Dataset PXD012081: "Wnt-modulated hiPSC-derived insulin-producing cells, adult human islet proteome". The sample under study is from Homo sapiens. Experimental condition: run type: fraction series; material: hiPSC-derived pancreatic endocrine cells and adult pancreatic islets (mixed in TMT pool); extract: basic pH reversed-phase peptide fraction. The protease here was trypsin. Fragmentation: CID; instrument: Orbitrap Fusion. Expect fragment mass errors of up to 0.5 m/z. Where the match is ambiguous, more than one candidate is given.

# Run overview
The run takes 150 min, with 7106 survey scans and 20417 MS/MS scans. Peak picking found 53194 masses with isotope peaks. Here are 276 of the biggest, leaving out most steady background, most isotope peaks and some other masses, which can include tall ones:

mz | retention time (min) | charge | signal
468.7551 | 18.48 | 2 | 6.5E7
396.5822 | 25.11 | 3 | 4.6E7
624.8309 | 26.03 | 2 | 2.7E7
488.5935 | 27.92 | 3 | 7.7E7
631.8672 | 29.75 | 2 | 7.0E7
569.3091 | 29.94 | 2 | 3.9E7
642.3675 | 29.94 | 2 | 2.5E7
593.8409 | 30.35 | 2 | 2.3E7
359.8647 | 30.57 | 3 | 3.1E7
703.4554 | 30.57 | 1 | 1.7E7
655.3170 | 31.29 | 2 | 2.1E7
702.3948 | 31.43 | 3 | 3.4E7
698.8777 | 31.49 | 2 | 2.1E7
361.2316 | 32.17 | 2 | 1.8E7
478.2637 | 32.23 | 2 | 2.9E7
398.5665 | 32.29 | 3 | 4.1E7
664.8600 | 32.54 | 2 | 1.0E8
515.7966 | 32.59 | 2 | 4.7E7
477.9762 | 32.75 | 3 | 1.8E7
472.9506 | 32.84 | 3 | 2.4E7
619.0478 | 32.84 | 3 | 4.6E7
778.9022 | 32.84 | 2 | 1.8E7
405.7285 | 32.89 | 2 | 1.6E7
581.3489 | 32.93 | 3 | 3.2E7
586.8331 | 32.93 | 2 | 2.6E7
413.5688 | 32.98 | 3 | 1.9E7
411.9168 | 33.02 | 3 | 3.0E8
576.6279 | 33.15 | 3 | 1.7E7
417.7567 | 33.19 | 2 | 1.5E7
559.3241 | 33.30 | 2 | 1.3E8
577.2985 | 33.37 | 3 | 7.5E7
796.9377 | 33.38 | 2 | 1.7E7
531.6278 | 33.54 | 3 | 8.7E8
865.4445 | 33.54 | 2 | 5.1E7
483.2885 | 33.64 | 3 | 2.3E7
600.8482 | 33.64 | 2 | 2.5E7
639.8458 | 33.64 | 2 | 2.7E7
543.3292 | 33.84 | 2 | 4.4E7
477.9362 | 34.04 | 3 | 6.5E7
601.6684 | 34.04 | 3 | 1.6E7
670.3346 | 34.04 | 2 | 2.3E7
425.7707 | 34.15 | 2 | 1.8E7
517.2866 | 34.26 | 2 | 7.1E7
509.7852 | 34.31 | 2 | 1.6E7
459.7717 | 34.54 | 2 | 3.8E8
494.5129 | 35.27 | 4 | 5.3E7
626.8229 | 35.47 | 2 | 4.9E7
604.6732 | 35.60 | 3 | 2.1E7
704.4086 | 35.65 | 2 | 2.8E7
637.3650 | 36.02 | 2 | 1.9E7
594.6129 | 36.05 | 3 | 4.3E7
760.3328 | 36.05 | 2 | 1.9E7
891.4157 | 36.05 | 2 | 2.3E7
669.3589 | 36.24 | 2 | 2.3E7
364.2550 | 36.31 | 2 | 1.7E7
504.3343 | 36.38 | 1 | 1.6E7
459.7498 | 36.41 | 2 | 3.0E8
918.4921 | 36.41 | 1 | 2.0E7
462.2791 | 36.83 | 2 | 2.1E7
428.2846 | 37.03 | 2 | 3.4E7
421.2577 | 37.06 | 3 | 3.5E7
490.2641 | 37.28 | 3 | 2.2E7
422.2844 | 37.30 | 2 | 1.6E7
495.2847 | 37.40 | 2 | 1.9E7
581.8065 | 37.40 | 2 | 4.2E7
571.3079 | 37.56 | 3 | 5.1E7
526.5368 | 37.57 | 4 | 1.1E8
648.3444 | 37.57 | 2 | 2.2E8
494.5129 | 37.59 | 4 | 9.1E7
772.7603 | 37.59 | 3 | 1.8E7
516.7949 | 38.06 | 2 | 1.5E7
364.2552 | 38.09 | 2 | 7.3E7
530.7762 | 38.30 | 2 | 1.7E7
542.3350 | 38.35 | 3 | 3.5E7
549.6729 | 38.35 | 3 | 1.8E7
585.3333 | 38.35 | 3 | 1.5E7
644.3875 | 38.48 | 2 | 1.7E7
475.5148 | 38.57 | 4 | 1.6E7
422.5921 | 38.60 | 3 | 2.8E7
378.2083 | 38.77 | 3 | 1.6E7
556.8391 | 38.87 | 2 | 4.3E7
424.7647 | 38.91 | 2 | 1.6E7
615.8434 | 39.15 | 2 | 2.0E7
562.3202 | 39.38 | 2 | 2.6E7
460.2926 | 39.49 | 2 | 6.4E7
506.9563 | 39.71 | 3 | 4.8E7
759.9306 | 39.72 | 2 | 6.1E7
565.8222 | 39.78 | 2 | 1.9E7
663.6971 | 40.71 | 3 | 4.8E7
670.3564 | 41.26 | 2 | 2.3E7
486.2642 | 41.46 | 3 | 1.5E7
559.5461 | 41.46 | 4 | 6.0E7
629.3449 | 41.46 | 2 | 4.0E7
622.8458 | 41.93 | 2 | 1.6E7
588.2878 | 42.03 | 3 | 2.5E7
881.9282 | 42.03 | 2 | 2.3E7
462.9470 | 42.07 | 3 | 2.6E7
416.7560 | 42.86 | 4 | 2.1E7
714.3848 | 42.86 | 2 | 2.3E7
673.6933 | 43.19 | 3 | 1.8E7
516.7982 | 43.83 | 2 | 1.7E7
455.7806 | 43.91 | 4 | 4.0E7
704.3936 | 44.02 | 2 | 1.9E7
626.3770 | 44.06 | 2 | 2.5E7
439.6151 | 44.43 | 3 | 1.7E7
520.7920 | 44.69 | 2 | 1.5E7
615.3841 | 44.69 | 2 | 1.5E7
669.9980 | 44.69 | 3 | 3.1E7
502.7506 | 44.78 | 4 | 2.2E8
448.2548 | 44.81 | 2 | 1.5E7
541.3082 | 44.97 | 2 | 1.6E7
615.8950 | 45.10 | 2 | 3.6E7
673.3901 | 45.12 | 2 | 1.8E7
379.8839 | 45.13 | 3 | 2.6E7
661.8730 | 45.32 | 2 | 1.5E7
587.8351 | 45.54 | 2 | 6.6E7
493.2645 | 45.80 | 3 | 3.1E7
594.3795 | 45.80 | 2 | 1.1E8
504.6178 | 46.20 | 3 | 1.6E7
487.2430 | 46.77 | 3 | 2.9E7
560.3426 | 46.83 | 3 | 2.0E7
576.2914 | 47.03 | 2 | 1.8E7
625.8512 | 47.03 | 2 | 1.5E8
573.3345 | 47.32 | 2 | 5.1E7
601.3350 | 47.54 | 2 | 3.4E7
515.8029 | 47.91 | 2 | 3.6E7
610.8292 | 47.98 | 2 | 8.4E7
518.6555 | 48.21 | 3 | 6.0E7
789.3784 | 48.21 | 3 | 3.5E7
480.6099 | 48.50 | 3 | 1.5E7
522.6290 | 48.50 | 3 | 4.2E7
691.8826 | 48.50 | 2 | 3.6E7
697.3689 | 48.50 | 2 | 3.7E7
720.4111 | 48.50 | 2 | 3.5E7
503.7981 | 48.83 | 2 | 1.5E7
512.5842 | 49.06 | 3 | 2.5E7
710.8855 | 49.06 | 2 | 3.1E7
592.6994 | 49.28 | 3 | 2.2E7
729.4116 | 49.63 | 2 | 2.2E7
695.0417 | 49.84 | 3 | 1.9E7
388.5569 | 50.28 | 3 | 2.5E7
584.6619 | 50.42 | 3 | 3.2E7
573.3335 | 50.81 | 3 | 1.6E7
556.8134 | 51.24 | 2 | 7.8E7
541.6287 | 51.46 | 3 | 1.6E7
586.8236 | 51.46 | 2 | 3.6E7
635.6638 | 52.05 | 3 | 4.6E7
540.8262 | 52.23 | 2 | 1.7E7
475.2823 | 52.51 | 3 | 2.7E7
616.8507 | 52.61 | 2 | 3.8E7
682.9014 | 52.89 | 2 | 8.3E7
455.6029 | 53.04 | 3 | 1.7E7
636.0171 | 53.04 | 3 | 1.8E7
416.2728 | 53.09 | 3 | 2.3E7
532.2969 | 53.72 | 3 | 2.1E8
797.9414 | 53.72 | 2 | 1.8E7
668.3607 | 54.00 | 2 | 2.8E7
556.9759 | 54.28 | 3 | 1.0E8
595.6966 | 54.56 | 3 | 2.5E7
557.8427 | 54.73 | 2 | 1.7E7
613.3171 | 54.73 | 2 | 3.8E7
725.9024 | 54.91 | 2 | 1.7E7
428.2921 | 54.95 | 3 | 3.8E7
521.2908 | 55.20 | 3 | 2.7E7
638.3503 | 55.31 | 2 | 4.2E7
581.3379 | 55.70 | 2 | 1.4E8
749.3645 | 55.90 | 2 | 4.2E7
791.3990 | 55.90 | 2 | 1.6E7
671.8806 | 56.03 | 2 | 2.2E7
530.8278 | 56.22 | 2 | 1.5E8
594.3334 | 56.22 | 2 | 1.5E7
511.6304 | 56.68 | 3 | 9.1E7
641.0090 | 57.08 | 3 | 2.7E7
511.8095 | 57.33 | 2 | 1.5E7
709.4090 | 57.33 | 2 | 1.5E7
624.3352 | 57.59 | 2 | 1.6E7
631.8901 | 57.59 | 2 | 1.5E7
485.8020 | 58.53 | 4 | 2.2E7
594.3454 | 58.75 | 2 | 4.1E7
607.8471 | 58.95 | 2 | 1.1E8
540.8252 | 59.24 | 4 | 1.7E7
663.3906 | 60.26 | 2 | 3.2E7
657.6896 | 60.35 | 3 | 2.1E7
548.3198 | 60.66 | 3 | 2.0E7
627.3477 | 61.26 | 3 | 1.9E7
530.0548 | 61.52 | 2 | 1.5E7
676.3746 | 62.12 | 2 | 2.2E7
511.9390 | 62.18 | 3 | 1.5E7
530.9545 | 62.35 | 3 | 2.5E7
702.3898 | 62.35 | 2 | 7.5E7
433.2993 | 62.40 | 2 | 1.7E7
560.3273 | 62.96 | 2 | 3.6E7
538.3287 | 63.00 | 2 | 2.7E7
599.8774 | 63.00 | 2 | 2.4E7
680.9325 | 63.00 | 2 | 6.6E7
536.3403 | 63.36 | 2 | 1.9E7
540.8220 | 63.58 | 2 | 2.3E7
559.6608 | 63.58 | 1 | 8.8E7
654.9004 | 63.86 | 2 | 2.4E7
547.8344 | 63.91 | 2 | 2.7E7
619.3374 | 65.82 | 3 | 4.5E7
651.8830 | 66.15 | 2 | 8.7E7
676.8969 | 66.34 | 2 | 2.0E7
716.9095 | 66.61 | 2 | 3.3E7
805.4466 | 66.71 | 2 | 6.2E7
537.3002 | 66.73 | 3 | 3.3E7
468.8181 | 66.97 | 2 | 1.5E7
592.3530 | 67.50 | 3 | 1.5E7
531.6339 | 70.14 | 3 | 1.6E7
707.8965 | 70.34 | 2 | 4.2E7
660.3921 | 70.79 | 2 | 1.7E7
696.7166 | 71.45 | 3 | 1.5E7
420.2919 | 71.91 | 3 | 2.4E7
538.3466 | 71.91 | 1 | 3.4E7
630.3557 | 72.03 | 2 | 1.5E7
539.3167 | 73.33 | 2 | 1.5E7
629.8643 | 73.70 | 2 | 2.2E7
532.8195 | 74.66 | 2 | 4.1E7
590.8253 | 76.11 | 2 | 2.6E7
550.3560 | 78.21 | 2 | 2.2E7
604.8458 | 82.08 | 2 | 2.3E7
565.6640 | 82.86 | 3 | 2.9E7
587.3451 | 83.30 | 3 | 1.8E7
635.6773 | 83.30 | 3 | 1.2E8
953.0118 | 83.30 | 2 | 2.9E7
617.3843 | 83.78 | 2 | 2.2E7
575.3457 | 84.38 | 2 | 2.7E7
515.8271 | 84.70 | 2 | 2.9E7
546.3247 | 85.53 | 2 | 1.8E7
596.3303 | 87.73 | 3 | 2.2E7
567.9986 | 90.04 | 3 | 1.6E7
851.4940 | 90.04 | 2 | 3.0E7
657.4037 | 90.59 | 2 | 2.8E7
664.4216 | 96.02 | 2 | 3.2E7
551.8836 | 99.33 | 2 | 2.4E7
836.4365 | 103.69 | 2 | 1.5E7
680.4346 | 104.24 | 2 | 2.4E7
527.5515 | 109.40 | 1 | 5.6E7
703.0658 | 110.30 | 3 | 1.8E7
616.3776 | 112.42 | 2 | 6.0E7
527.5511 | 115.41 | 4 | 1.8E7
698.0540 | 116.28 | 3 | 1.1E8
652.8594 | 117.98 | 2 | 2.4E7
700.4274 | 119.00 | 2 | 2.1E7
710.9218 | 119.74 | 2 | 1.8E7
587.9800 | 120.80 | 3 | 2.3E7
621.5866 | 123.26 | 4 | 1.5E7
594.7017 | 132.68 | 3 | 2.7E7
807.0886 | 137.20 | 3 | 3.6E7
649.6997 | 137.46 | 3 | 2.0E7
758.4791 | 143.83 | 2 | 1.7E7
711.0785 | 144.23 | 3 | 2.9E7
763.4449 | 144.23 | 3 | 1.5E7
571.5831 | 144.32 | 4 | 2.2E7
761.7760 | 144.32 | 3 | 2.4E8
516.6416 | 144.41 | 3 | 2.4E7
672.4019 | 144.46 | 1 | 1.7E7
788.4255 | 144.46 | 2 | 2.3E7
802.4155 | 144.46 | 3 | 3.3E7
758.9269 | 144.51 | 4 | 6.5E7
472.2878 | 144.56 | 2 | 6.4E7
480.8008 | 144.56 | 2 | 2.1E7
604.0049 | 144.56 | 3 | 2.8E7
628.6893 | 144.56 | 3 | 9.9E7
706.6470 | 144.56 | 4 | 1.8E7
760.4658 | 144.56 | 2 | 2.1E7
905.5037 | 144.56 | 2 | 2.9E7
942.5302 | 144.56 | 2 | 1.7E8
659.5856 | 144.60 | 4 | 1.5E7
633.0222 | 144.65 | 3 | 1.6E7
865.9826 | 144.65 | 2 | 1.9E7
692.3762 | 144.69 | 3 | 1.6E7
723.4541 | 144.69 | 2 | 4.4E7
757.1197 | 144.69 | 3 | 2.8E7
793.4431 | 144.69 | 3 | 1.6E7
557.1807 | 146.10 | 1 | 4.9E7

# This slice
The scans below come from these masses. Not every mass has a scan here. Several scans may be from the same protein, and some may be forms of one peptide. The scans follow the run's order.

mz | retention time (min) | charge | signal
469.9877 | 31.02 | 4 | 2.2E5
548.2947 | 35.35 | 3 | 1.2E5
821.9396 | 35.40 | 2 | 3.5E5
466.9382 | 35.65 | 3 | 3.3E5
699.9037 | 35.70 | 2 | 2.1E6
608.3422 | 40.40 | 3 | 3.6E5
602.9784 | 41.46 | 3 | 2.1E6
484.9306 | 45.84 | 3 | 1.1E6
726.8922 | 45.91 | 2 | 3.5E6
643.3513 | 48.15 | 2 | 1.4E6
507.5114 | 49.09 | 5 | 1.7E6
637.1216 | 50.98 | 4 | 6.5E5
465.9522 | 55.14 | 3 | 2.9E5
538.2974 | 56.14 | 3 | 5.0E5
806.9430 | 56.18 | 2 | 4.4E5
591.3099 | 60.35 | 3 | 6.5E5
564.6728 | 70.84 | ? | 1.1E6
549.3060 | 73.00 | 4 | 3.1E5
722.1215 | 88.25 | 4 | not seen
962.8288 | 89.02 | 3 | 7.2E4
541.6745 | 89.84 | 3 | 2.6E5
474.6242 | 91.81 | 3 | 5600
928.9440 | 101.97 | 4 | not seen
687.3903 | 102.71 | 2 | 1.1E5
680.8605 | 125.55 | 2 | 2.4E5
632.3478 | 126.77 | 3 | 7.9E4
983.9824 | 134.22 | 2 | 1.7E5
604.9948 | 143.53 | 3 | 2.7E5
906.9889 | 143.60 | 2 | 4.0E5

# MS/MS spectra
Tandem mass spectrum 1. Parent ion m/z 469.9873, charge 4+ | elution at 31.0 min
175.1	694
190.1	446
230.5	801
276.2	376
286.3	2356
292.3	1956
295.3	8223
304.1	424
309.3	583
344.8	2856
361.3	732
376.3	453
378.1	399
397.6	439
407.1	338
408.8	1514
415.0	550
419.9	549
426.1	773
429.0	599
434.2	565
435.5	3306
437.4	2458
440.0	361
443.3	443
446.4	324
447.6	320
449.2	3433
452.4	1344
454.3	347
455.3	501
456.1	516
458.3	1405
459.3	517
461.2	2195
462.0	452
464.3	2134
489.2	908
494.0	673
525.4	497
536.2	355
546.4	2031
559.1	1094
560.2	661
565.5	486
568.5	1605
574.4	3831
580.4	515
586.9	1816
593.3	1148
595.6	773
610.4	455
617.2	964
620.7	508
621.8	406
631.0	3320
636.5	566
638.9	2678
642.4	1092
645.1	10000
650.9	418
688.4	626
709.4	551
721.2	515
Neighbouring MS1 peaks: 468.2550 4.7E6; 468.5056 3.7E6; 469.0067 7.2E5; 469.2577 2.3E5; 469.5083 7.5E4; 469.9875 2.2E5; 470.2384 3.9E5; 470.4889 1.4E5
Assignments: 175.1 y1, 292.3 y6+++, 295.3 y4++, 304.1 y2, 344.8 b4++, 361.3 b1, 461.2 a2, 489.2 b2, 568.5 b11+++, 645.1 b8++, 688.4 b4
Matches:
  [TMT6plex]-MQAQWEREERER: 99%
Protein: Scaffold attachment factor B1 (SAFB, Q15424)

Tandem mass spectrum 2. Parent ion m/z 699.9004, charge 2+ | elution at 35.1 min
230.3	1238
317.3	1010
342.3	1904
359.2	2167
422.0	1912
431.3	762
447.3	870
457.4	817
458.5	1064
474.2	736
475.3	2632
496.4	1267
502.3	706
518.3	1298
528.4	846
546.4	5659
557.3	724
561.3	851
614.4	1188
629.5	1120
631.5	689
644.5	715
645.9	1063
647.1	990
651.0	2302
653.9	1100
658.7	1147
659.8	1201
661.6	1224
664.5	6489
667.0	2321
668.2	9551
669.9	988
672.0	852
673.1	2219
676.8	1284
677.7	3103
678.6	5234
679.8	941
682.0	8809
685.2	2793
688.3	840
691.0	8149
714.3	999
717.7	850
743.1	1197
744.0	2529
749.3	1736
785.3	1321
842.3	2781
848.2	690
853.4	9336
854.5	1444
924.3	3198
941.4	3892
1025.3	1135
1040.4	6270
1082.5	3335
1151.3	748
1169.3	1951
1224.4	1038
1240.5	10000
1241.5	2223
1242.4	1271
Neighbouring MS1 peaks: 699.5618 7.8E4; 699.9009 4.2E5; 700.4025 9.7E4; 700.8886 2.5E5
Assignments: 317.3 b1, 359.2 y3, 447.3 a3, 475.3 b3, 518.3 a4, 546.4 b4, 557.3 y5, 614.4 y6, 685.2 y7, 691.0 p-H2O++, 714.3 b6, 785.3 b7, 842.3 b8, 853.4 y9, 854.5 y9 isotope, 924.3 y10, 941.4 b9, 1025.3 y11, 1040.4 b10, 1082.5 y12, 1224.4 b12
Matches:
  [TMT6plex]-SGTAPAAGVVPSR: 99%
Protein: Microtubule-associated protein 4 (MAP4, P27816)

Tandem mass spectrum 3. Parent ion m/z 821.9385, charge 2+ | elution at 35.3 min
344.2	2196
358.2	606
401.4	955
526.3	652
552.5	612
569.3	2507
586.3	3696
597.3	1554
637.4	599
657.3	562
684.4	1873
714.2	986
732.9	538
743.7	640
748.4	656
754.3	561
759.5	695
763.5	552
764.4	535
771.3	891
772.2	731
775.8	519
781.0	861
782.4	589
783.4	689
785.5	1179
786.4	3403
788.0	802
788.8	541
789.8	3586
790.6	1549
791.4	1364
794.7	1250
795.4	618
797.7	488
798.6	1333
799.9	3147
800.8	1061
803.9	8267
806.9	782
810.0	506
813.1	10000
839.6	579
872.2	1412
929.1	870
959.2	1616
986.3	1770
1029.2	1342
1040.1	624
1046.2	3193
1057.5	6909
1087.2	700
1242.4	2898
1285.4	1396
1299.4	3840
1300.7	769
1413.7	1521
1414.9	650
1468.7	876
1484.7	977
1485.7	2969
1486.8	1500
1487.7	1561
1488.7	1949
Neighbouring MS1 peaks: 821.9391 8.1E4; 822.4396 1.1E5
Assignments: 344.2 b1, 569.3 a4 or y6-NH3, 586.3 y6, 597.3 b4, 657.3 y7, 684.4 b5, 714.2 y8, 754.3 b6-NH3, 771.3 b6, 813.1 p-H2O++, 872.2 y10, 929.1 b8, 959.2 y11, 986.3 b9, 1029.2 y12-NH3 or a10, 1046.2 y12, 1057.5 b10, 1242.4 y14, 1299.4 y15, 1468.7 b15
Matches:
  [TMT6plex]-NGPVSSGTGAPGSLGR: 99%
Protein: G protein-regulated inducer of neurite outgrowth 1 (GPRIN1, Q7Z2K8)

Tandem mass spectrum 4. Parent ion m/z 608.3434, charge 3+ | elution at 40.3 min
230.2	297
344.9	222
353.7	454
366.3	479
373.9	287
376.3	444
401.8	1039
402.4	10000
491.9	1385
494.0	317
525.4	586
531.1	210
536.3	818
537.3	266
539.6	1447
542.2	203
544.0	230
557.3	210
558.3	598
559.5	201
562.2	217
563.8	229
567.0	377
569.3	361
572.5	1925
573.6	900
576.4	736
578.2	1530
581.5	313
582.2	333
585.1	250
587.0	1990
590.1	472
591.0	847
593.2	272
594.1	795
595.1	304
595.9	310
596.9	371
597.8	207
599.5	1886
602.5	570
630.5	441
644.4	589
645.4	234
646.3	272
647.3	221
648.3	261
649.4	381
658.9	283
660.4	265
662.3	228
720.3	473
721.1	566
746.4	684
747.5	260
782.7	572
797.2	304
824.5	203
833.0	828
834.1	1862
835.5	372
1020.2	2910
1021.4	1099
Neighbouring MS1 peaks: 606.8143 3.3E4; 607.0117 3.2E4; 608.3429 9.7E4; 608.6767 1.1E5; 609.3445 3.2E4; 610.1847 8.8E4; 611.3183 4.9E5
Assignments: 402.4 b3++, 536.3 y2, 537.3 y2 isotope, 539.6 b6++, 644.4 b8++, 649.4 y3, 660.4 a2, 746.4 y4, 747.5 y4 isotope, 1020.2 y7, 1021.4 y7 isotope
Matches:
  [TMT6plex]-K[TMT6plex]TN[Deamidated]GGC[Carbamidomethyl]PIC[Carbamidomethyl]K[TMT6plex]: 90%
Protein: Histone acetyltransferase p300 (EP300, Q09472)

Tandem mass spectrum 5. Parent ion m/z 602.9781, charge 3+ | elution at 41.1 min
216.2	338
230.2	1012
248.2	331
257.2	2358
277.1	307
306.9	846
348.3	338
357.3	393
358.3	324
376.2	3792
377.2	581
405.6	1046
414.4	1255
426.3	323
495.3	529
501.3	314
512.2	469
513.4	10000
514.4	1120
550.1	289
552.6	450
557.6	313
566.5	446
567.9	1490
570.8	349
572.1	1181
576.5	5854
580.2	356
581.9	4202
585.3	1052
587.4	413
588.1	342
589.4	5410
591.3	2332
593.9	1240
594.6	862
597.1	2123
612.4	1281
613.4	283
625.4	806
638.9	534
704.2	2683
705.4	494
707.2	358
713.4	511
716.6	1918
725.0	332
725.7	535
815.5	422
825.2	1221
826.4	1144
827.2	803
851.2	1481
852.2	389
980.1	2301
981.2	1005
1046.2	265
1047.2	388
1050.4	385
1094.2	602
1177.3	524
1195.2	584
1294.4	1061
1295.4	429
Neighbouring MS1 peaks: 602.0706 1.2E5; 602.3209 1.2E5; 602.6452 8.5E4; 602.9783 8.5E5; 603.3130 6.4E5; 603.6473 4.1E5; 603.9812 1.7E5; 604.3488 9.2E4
Assignments: 257.2 y2++, 306.9 y3++, 357.3 y4++, 376.2 y1, 377.2 y1 isotope, 414.4 y5++, 426.3 b5++, 495.3 y2-H2O, 513.4 y2, 514.4 y2 isotope, 589.4 b8-H2O++, 597.1 p-H2O+++, 612.4 y3, 613.4 y3 isotope, 638.9 b9-H2O++, 704.2 b4, 705.4 b4 isotope, 707.2 b10-H2O++, 713.4 y4, 716.6 b10++ or y10-H2O++, 851.2 b5, 852.2 b5 isotope, 980.1 b6, 981.2 b6 isotope, 1094.2 b7, 1195.2 b8, 1294.4 b9, 1295.4 b9 isotope
Matches:
  [TMT6plex]-QGC[Carbamidomethyl]EFENTVHK[TMT6plex]: 99%
Protein: C-X-C chemokine receptor type 4 (CXCR4, P61073)

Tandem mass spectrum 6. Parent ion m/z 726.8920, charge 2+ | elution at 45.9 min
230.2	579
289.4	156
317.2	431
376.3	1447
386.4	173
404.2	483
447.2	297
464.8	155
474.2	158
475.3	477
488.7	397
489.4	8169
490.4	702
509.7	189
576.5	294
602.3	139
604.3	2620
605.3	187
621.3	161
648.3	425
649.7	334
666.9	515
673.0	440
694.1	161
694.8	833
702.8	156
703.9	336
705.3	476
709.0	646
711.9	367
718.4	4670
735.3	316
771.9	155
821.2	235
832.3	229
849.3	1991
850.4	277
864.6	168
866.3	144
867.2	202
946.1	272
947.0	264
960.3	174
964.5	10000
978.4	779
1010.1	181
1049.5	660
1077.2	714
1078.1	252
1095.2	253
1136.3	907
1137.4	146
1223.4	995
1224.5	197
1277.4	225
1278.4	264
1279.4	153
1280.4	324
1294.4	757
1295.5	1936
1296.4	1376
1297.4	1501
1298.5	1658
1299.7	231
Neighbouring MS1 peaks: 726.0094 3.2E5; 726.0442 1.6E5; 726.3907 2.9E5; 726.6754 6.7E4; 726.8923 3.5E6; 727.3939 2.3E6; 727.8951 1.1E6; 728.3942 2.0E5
Assignments: 317.2 b1, 376.3 y1 or a2, 404.2 b2, 447.2 a3, 475.3 b3, 489.4 y2, 490.4 y2 isotope, 604.3 y3 or b4, 735.3 y4, 849.3 b6 or y5, 964.5 b7, 978.4 y6, 1136.3 y8, 1137.4 y8 isotope
Matches:
  [TMT6plex]-SSAENMDLK[TMT6plex]: 99%
Protein: Reticulon-4 (RTN4, Q9NQC3)

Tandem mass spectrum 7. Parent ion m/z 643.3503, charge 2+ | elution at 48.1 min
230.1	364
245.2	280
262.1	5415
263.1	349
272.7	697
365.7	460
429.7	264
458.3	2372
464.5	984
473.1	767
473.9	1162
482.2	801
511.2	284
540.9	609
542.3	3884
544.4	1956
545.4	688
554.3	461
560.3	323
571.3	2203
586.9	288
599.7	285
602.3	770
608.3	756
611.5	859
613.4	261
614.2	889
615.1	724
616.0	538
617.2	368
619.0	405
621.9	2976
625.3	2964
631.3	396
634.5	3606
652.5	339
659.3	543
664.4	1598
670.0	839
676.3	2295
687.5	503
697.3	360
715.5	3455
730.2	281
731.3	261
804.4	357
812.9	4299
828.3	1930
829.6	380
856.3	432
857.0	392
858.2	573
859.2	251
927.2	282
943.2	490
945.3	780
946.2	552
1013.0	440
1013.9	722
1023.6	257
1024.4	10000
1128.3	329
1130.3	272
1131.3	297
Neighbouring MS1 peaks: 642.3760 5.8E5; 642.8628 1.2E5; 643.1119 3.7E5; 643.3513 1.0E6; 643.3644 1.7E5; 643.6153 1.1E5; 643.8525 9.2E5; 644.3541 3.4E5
Assignments: 245.2 y2-NH3, 262.1 y2, 458.3 b2, 554.3 y5-NH3, 571.3 y5, 602.3 b4, 634.5 p-H2O++, 697.3 b5-H2O, 715.5 b5, 828.3 y8, 1024.4 b8
Matches:
  [TMT6plex]-LDGSLPPDSR: 98%
Protein: Basement membrane-specific heparan sulfate proteoglycan core protein (HSPG2, P98160)

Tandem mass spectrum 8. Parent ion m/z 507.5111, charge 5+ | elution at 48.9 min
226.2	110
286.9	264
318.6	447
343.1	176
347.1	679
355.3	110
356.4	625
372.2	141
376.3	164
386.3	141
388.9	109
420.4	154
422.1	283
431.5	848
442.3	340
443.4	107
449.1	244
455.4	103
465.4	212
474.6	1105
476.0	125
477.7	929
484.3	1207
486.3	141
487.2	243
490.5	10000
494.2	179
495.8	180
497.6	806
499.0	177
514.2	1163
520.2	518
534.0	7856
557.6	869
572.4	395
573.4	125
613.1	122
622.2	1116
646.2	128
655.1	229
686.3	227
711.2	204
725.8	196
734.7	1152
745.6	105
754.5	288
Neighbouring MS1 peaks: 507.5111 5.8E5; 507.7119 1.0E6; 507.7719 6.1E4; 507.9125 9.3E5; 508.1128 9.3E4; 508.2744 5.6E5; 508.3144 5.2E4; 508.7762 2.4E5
Assignments: 286.9 y3++, 431.5 b7+++, 465.4 y4++, 474.6 b8+++, 477.7 b4++, 484.3 y9-H2O+++ or y9-NH3+++, 514.2 y5++, 534.0 b5++, 557.6 y6++, 572.4 y3, 573.4 y3 isotope, 622.2 y7++, 711.2 b8++, 734.7 y9++, 754.5 b9++
Matches:
  [TMT6plex]-K[TMT6plex]DHNIPQESPK[TMT6plex]PVK[TMT6plex]: 99%
Protein: Isoform 2 of Myosin-10 (MYH10, P35580-2) (or a close relative)

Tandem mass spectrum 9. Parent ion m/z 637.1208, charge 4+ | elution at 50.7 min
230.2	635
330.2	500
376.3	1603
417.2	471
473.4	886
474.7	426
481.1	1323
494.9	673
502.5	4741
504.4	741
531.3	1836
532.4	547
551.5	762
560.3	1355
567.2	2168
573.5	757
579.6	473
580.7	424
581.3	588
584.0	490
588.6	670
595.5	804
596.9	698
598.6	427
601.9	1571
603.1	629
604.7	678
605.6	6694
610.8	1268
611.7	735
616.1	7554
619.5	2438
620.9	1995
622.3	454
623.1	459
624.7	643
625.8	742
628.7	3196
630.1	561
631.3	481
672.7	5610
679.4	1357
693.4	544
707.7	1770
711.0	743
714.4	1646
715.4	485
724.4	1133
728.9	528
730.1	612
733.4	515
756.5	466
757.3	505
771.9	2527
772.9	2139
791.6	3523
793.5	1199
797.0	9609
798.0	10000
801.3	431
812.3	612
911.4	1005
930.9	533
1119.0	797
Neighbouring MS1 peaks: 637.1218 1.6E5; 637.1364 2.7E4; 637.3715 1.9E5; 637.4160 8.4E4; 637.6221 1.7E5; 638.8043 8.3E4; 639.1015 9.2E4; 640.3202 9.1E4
Assignments: 376.3 y1, 481.1 y4++, 502.5 b5++, 531.3 b3, 532.4 b3 isotope, 567.2 b6++, 595.5 b7++, 672.7 y12+++, 679.4 y8++, 693.4 b9++, 707.7 y9++, 724.4 b14+++, 728.9 b10++, 733.4 y2, 771.9 y10++, 793.5 b11++
Matches:
  [TMT6plex]-GEDK[TMT6plex]DEGPVAEQVK[TMT6plex]K[TMT6plex]: 99%
Protein: Ataxin-2-like protein (ATXN2L, Q8WWM7)

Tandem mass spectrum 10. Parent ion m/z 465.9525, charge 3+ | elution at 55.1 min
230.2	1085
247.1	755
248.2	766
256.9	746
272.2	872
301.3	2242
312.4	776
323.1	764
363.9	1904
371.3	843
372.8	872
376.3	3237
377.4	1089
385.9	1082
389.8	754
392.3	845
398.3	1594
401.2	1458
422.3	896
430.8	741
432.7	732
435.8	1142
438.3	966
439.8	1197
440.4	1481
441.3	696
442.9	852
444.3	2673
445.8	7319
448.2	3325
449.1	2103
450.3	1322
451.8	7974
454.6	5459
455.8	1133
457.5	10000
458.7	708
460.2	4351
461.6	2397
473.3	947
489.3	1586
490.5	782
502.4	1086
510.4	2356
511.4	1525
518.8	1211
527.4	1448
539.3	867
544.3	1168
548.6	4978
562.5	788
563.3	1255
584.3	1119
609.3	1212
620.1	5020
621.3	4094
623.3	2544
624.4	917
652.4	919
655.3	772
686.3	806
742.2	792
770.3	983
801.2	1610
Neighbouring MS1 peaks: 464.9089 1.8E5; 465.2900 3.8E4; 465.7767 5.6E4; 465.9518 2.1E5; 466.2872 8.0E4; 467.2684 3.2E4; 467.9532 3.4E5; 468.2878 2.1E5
Assignments: 272.2 y2, 301.3 b1, 385.9 b5++, 398.3 b2, 460.2 p-H2O+++, 527.4 y4, 548.6 y9++, 623.3 b4, 624.4 b4 isotope
Matches:
  [TMT6plex]-APPQFVVRPR: 99%
Protein: Roundabout homolog 2 (ROBO2, Q9HCK4)

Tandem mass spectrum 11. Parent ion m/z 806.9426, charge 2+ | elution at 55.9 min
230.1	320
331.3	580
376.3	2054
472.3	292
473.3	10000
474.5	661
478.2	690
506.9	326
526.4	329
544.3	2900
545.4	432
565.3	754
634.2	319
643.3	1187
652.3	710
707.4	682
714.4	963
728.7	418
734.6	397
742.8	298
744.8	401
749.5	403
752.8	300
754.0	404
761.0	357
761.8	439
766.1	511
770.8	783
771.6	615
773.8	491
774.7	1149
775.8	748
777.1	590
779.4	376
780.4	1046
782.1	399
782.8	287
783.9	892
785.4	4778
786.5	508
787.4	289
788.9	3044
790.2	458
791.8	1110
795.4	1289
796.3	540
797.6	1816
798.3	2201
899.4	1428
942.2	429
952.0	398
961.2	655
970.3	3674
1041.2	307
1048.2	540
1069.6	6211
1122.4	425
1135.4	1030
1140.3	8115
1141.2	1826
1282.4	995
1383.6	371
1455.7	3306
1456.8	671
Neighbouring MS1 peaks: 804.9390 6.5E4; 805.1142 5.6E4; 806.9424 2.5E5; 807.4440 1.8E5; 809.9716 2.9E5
Assignments: 331.3 b1, 376.3 y1, 473.3 y2, 474.5 y2 isotope, 478.2 b2, 544.3 y3, 545.4 y3 isotope, 565.3 b3, 634.2 b4-H2O, 643.3 y4, 652.3 b4, 714.4 y5, 797.6 p-H2O++, 899.4 b6, 970.3 b7, 1069.6 b8, 1122.4 b9-H2O, 1135.4 y9, 1140.3 b9, 1141.2 b9 isotope, 1282.4 y10
Matches:
  [TMT6plex]-TFSSC[Carbamidomethyl]SAVAPK[TMT6plex]: 99%

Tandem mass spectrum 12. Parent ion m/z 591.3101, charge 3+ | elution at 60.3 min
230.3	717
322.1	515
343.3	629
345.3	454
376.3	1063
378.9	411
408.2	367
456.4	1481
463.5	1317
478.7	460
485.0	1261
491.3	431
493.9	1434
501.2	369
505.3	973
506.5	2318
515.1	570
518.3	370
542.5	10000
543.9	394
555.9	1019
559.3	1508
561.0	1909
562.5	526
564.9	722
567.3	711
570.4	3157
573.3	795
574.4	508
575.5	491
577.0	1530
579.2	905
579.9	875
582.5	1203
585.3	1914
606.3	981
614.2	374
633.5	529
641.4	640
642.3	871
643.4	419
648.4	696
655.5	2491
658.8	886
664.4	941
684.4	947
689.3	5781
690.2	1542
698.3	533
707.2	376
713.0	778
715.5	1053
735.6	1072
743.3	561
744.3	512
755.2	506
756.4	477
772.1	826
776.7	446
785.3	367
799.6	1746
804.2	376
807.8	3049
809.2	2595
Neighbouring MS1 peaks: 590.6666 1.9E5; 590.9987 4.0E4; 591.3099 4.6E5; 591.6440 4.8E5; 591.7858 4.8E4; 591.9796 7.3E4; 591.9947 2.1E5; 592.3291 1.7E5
Assignments: 343.3 b1, 456.4 b2, 485.0 b7++, 542.5 b8++, 585.3 p-H2O+++, 655.5 b10++, 658.8 y11++, 684.4 b4, 689.3 y5, 690.2 y5 isotope, 715.5 y12++, 735.6 b11++, 799.6 b12++, 804.2 y6
Matches:
  [TMT6plex]-ILPMAGRDPEC[Carbamidomethyl]QR: 99%
Protein: RNA polymerase-associated protein LEO1 (LEO1, Q8WVC0)

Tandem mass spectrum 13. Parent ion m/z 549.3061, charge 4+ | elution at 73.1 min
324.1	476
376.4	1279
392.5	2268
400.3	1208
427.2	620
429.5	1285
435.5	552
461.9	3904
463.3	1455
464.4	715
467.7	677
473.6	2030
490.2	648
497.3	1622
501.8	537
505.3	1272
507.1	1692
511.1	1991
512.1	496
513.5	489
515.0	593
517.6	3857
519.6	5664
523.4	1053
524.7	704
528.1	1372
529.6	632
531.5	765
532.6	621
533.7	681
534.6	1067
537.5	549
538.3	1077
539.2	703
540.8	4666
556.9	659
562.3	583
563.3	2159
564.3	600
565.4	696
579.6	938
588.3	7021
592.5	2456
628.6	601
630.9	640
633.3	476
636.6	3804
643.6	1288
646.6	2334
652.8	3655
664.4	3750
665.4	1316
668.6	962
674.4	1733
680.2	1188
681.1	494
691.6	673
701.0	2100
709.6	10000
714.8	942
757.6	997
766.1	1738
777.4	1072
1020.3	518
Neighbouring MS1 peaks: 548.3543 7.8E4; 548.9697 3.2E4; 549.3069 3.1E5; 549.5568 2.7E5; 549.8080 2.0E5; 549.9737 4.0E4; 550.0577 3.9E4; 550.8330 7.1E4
Assignments: 392.5 y7+++, 400.3 b2, 461.9 y5++, 473.6 y9+++, 501.8 b7-H2O++, 511.1 b7++ or y10+++, 519.6 y6++, 563.3 b3, 564.3 b3 isotope, 565.4 y4, 579.6 b8++, 588.3 y7++, 643.6 y8-H2O++, 652.8 y8++, 664.4 b4, 665.4 b4 isotope, 709.6 y9++, 766.1 y10++, 777.4 b5
Matches:
  [TMT6plex]-GIYTLNEHDK[TMT6plex]YNIR: 99%
Protein: Protein FAM83B (FAM83B, Q5T0W9)

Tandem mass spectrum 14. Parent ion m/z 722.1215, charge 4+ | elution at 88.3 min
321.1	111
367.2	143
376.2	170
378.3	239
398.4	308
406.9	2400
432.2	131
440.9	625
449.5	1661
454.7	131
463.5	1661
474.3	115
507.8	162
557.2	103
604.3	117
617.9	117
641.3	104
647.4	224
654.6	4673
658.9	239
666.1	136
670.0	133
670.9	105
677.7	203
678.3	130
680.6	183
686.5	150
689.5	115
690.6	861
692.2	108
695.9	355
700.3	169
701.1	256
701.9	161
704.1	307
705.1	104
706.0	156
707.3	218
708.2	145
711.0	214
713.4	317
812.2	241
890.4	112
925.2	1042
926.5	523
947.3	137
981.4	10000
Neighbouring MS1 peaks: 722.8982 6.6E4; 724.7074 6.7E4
Assignments: 378.3 b4++, 406.9 b5++, 463.5 b6++, 654.6 y16+++, 677.7 b10++, 812.2 b5, 925.2 b6, 981.4 y16++
Matches:
  [TMT6plex]-HC[Carbamidomethyl]NNGIPEDSK[TMT6plex]VEGPAFTDAIR: 90%
Protein: Protein Niban 2 (NIBAN2, Q96TA1)

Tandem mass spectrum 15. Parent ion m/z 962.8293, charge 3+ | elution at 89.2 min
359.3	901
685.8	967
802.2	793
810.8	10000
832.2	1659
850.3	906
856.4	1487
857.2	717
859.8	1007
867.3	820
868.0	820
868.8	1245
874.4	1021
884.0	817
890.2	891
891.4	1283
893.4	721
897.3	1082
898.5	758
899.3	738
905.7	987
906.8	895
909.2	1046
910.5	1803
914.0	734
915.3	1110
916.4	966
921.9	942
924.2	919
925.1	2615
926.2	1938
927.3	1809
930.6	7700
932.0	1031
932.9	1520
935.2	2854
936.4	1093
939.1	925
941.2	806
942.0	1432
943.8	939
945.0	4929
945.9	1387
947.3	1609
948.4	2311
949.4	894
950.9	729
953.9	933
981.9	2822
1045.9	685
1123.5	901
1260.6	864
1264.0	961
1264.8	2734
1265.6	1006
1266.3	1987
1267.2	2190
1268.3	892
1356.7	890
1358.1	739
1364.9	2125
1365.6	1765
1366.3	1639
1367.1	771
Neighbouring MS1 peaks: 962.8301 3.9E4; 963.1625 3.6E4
Assignments: 359.3 y3, 810.8 y13++, 856.4 b11++, 868.0 y14++, 890.2 y8, 909.2 b6-NH3, 947.3 y9, 1123.5 y19++, 1260.6 y21++, 1264.8 b19++, 1267.2 b9, 1268.3 b9 isotope, 1356.7 b21++
Matches:
  [TMT6plex]-HC[Carbamidomethyl]NN[Deamidated]GIPEDSK[TMT6plex]VEGPAFTDAIR: 60%
  [TMT6plex]-HC[Carbamidomethyl]NNGIPEDSK[TMT6plex]VEGPAFTDAIR with an M+1 precursor: 15%
  [TMT6plex]-HC[Carbamidomethyl]N[Deamidated]NGIPEDSK[TMT6plex]VEGPAFTDAIR: 10%
Protein: Protein Niban 2 (NIBAN2, Q96TA1)

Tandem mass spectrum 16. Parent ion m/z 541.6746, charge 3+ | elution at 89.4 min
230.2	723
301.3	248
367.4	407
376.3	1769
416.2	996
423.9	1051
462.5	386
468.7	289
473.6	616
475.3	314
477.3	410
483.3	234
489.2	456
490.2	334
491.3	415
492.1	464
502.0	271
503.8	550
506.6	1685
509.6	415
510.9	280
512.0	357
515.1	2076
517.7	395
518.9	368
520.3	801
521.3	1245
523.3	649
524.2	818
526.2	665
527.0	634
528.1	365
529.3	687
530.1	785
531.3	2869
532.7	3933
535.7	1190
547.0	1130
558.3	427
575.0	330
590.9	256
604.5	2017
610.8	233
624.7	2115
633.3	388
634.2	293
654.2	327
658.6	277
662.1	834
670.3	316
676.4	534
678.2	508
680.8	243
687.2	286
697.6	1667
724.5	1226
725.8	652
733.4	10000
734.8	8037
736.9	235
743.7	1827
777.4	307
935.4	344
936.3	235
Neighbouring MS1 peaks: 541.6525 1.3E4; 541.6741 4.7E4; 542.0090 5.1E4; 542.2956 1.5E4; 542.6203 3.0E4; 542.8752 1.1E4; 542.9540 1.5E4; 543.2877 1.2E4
Assignments: 301.3 b1, 376.3 y1, 416.2 b2, 423.9 y3++, 531.3 b3, 535.7 p-H2O+++, 547.0 y5++, 604.5 y6++, 624.7 b7++, 662.1 y7++, 678.2 b4, 733.4 y2, 777.4 b5
Matches:
  [TMT6plex]-ADDFVLK[TMT6plex]K[TMT6plex]: 99%
Protein: Lysine-specific demethylase 9 (RSBN1, Q5VWQ0)

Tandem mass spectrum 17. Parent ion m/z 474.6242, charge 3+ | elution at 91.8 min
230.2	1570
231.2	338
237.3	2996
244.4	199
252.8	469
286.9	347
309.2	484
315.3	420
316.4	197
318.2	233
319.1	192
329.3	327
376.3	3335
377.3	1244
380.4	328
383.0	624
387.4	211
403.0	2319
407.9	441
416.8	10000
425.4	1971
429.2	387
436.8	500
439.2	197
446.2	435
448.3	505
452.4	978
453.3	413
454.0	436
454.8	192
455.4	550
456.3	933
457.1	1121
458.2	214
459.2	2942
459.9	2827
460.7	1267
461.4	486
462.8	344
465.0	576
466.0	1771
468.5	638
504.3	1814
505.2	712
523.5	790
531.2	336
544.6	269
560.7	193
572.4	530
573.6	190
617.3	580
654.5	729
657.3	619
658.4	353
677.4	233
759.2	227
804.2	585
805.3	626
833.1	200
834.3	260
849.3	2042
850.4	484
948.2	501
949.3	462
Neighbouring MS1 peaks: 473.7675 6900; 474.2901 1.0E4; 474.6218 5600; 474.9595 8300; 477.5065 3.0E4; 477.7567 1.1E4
Assignments: 329.3 b4++, 376.3 y1, 403.0 b5++, 459.2 b6++, 504.3 y2, 505.2 y2 isotope, 617.3 y3, 657.3 b4, 658.4 b4 isotope
Matches:
  [TMT6plex]-DAQIFIQK[TMT6plex] with an M+1 precursor: 60%
Protein: Catalase (CAT, P04040), if the peptide is right

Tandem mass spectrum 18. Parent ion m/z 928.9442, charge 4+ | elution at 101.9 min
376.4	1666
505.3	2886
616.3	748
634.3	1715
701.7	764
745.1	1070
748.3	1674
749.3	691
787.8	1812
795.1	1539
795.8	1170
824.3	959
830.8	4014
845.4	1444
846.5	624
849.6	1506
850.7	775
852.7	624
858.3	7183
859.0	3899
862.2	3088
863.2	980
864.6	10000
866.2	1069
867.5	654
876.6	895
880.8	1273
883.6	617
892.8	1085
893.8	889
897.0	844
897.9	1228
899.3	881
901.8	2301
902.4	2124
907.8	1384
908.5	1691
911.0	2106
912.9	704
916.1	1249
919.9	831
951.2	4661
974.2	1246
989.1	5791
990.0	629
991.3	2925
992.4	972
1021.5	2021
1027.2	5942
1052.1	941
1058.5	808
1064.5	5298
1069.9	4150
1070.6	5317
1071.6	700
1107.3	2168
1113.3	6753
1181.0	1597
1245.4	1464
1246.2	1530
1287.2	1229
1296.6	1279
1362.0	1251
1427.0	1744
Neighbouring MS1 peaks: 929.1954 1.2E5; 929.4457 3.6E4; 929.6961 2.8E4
Assignments: 505.3 y2, 616.3 y3-H2O, 634.3 y3, 701.7 b14+++, 748.3 y4, 749.3 y4 isotope, 787.8 b16+++, 830.8 b17+++, 845.4 y5-NH3, 846.5 y5-NH3 isotope, 862.2 y5, 864.6 b18+++, 951.2 b20+++, 989.1 b21+++, 991.3 y6, 992.4 y6 isotope, 1027.2 b22+++, 1052.1 b14++, 1113.3 b24+++, 1181.0 b16++, 1245.4 b17++, 1287.2 b18-H2O++, 1362.0 b19++
Matches:
  [TMT6plex]-WTHDK[TMT6plex]YQGDGIVEDEEETMENNEEK[TMT6plex]: 99%
Protein: Bcl-2-associated transcription factor 1 (BCLAF1, Q9NYF8)

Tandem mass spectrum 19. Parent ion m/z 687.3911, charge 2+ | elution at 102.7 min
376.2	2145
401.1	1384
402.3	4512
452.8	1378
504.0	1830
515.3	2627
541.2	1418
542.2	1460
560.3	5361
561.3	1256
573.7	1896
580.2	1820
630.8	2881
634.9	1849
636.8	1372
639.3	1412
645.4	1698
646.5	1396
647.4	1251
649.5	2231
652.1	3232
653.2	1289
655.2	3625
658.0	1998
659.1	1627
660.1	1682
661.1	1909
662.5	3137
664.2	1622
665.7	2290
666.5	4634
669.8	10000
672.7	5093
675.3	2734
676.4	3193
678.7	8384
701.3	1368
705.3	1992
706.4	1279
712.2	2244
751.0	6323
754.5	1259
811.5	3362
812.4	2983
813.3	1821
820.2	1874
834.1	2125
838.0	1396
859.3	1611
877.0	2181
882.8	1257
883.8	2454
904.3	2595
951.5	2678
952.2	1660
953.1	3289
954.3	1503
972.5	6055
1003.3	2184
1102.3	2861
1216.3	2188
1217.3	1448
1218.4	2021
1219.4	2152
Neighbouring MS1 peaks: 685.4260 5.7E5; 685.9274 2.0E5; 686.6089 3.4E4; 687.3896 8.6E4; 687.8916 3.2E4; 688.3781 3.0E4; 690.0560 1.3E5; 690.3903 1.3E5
Assignments: 402.3 b2, 515.3 b3, 662.5 b4, 678.7 p-H2O++, 712.2 y6, 859.3 y7, 904.3 b6, 972.5 y8
Matches:
  [TMT6plex]-GDIFNQVVPR: 99%
Protein: NAD-dependent protein deacetylase sirtuin-1 (SIRT1, Q96EB6)

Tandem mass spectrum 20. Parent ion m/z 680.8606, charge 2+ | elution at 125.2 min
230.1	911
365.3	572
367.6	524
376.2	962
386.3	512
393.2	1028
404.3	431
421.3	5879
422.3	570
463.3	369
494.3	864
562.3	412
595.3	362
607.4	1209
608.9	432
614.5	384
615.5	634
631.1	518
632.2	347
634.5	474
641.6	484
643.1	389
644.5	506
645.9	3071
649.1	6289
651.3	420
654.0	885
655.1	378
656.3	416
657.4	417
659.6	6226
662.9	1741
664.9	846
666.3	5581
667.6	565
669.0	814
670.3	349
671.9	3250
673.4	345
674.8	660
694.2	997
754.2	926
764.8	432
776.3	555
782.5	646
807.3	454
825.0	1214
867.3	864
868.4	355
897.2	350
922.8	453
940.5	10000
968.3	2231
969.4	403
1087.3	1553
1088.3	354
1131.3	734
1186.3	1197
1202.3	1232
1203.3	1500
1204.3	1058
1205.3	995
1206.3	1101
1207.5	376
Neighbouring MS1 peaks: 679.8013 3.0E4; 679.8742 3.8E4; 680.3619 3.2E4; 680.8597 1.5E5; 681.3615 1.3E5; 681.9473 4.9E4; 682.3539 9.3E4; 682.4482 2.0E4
Assignments: 365.3 a1, 393.2 b1, 421.3 y3, 422.3 y3 isotope, 494.3 b2, 607.4 b3, 671.9 p-H2O++, 694.2 b4, 754.2 y6, 807.3 b5-H2O, 867.3 y7, 868.4 y7 isotope, 940.5 b6, 968.3 y8, 969.4 y8 isotope, 1087.3 b7, 1088.3 b7 isotope, 1186.3 b8
Matches:
  [TMT6plex]-YTISMDFVR: 99%
Protein: Conserved oligomeric Golgi complex subunit 2 (COG2, Q14746)

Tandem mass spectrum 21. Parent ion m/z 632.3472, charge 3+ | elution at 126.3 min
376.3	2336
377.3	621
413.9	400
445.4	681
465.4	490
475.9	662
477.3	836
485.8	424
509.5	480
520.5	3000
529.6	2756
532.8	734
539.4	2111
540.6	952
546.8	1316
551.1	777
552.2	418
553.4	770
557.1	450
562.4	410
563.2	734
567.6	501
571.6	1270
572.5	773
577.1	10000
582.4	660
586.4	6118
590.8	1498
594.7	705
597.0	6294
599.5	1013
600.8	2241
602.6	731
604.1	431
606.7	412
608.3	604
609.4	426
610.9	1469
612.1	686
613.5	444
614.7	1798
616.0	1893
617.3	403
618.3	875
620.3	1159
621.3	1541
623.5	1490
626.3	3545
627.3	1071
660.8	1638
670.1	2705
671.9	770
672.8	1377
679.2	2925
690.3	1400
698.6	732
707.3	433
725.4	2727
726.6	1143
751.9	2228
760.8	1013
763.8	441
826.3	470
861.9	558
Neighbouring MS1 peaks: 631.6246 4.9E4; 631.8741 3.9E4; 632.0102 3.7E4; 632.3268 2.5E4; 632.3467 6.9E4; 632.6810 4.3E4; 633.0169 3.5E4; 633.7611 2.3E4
Assignments: 376.3 y1, 377.3 y1 isotope, 485.8 b6++, 520.5 b7-H2O++, 529.6 b7++, 539.4 y2, 540.6 y2 isotope, 553.4 b2, 577.1 b8-H2O++, 626.3 y3, 627.3 y3 isotope, 671.9 y10++, 679.2 b10++, 725.4 y4, 760.8 b11++, 826.3 b4
Matches:
  [TMT6plex]-WHWSSGSLVSYK[TMT6plex]: 98%
Protein: Lithostathine-1-alpha (REG1A, P05451) (or a close relative)

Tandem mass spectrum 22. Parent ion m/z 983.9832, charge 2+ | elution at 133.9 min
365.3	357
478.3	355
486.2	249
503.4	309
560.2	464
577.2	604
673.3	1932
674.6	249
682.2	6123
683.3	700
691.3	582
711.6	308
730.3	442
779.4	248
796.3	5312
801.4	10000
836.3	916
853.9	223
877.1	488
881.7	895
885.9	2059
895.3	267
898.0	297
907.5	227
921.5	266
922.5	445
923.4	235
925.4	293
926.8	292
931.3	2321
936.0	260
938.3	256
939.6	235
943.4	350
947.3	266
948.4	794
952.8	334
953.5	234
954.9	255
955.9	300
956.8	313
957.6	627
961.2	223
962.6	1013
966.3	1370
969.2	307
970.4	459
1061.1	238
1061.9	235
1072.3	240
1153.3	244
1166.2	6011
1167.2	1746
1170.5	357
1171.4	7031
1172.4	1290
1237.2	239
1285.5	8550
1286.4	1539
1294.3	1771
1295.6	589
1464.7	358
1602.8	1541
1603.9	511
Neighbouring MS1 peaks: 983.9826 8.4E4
Assignments: 503.4 b2, 560.2 b3, 673.3 b4, 682.2 y6, 683.3 y6 isotope, 730.3 b5, 796.3 y7, 801.4 b6, 895.3 y8, 1072.3 b9, 1166.2 y11, 1167.2 y11 isotope, 1171.4 b10, 1172.4 b10 isotope, 1285.5 b11, 1286.4 b11 isotope, 1294.3 y13, 1464.7 y15, 1602.8 b14, 1603.9 b14 isotope
Matches:
  [TMT6plex]-SWGIGAPSSVNPGYC[Carbamidomethyl]VS: 99%
Protein: Lithostathine-1-alpha (REG1A, P05451)

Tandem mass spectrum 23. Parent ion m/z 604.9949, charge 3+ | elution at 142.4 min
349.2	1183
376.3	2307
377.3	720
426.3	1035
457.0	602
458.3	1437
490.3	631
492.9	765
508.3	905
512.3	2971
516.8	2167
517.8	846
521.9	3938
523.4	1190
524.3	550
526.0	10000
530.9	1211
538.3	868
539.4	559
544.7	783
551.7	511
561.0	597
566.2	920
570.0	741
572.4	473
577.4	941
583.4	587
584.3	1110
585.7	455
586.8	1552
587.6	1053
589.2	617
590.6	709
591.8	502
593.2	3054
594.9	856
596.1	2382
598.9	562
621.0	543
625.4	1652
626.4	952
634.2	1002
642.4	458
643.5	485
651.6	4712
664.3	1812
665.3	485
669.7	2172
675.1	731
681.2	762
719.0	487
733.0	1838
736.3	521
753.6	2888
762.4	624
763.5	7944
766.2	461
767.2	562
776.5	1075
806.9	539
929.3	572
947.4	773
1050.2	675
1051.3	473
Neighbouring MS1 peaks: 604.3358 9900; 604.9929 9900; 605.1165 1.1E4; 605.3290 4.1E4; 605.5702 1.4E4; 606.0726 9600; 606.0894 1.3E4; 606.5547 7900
Assignments: 349.2 y3, 512.3 y4, 521.9 b8-H2O++, 526.0 y9++, 530.9 b8++, 594.9 b9++, 625.4 y5, 642.4 b10-H2O++, 651.6 b10++, 664.3 b4, 665.3 b4 isotope, 733.0 b11++, 763.5 b5, 776.5 b12++
Matches:
  [TMT6plex]-AFTDVPSIQIYSSR: 99%
Protein: CLIP-associating protein 2 (CLASP2, O75122)

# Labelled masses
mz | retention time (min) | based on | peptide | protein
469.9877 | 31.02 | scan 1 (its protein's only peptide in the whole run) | [TMT6plex]-MQAQWEREERER | SAFB (rests on one peptide)
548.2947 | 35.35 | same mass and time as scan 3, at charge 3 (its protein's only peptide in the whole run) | [TMT6plex]-NGPVSSGTGAPGSLGR | GPRIN1 (rests on one peptide)
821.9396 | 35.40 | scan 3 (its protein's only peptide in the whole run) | [TMT6plex]-NGPVSSGTGAPGSLGR | GPRIN1 (rests on one peptide)
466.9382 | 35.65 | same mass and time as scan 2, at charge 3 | [TMT6plex]-SGTAPAAGVVPSR | MAP4
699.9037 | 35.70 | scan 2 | [TMT6plex]-SGTAPAAGVVPSR | MAP4
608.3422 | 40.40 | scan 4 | [TMT6plex]-K[TMT6plex]TN[Deamidated]GGC[Carbamidomethyl]PIC[Carbamidomethyl]K[TMT6plex] | EP300
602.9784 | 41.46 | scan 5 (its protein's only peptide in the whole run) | [TMT6plex]-QGC[Carbamidomethyl]EFENTVHK[TMT6plex] | CXCR4 (rests on one peptide)
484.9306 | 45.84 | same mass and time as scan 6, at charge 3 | [TMT6plex]-SSAENMDLK[TMT6plex] | RTN4
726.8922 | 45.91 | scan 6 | [TMT6plex]-SSAENMDLK[TMT6plex] | RTN4
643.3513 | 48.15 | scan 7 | [TMT6plex]-LDGSLPPDSR | HSPG2
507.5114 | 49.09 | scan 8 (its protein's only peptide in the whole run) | [TMT6plex]-K[TMT6plex]DHNIPQESPK[TMT6plex]PVK[TMT6plex] | MYH10 (or a close relative) (rests on one peptide)
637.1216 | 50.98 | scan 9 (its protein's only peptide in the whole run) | [TMT6plex]-GEDK[TMT6plex]DEGPVAEQVK[TMT6plex]K[TMT6plex] | ATXN2L (rests on one peptide)
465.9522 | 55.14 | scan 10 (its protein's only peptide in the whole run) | [TMT6plex]-APPQFVVRPR | ROBO2 (rests on one peptide)
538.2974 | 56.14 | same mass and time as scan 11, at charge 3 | [TMT6plex]-TFSSC[Carbamidomethyl]SAVAPK[TMT6plex] | -
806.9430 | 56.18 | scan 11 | [TMT6plex]-TFSSC[Carbamidomethyl]SAVAPK[TMT6plex] | -
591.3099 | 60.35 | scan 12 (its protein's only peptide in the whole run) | [TMT6plex]-ILPMAGRDPEC[Carbamidomethyl]QR | LEO1 (rests on one peptide)
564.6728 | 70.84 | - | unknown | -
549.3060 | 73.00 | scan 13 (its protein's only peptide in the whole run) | [TMT6plex]-GIYTLNEHDK[TMT6plex]YNIR | FAM83B (rests on one peptide)
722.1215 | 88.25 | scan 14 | [TMT6plex]-HC[Carbamidomethyl]NNGIPEDSK[TMT6plex]VEGPAFTDAIR | NIBAN2
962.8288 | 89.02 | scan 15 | [TMT6plex]-HC[Carbamidomethyl]NN[Deamidated]GIPEDSK[TMT6plex]VEGPAFTDAIR (uncertain) | NIBAN2
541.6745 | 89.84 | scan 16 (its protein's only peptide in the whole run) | [TMT6plex]-ADDFVLK[TMT6plex]K[TMT6plex] | RSBN1 (rests on one peptide)
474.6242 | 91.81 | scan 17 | [TMT6plex]-DAQIFIQK[TMT6plex] with an M+1 precursor (uncertain) | CAT, if the peptide is right
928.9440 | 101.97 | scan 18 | [TMT6plex]-WTHDK[TMT6plex]YQGDGIVEDEEETMENNEEK[TMT6plex] | BCLAF1
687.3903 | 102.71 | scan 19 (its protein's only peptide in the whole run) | [TMT6plex]-GDIFNQVVPR | SIRT1 (rests on one peptide)
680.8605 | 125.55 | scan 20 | [TMT6plex]-YTISMDFVR | COG2
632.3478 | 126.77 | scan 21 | [TMT6plex]-WHWSSGSLVSYK[TMT6plex] | REG1A (or a close relative)
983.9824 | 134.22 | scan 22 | [TMT6plex]-SWGIGAPSSVNPGYC[Carbamidomethyl]VS | REG1A
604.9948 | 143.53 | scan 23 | [TMT6plex]-AFTDVPSIQIYSSR | CLASP2
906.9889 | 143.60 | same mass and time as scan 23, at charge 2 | [TMT6plex]-AFTDVPSIQIYSSR | CLASP2

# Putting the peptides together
- Scans 21 and 22: 2 peptides of Lithostathine-1-alpha (REG1A, P05451). These scans cover residues 111-139 of its 166 residues. 1 of the peptides could also come from a close relative.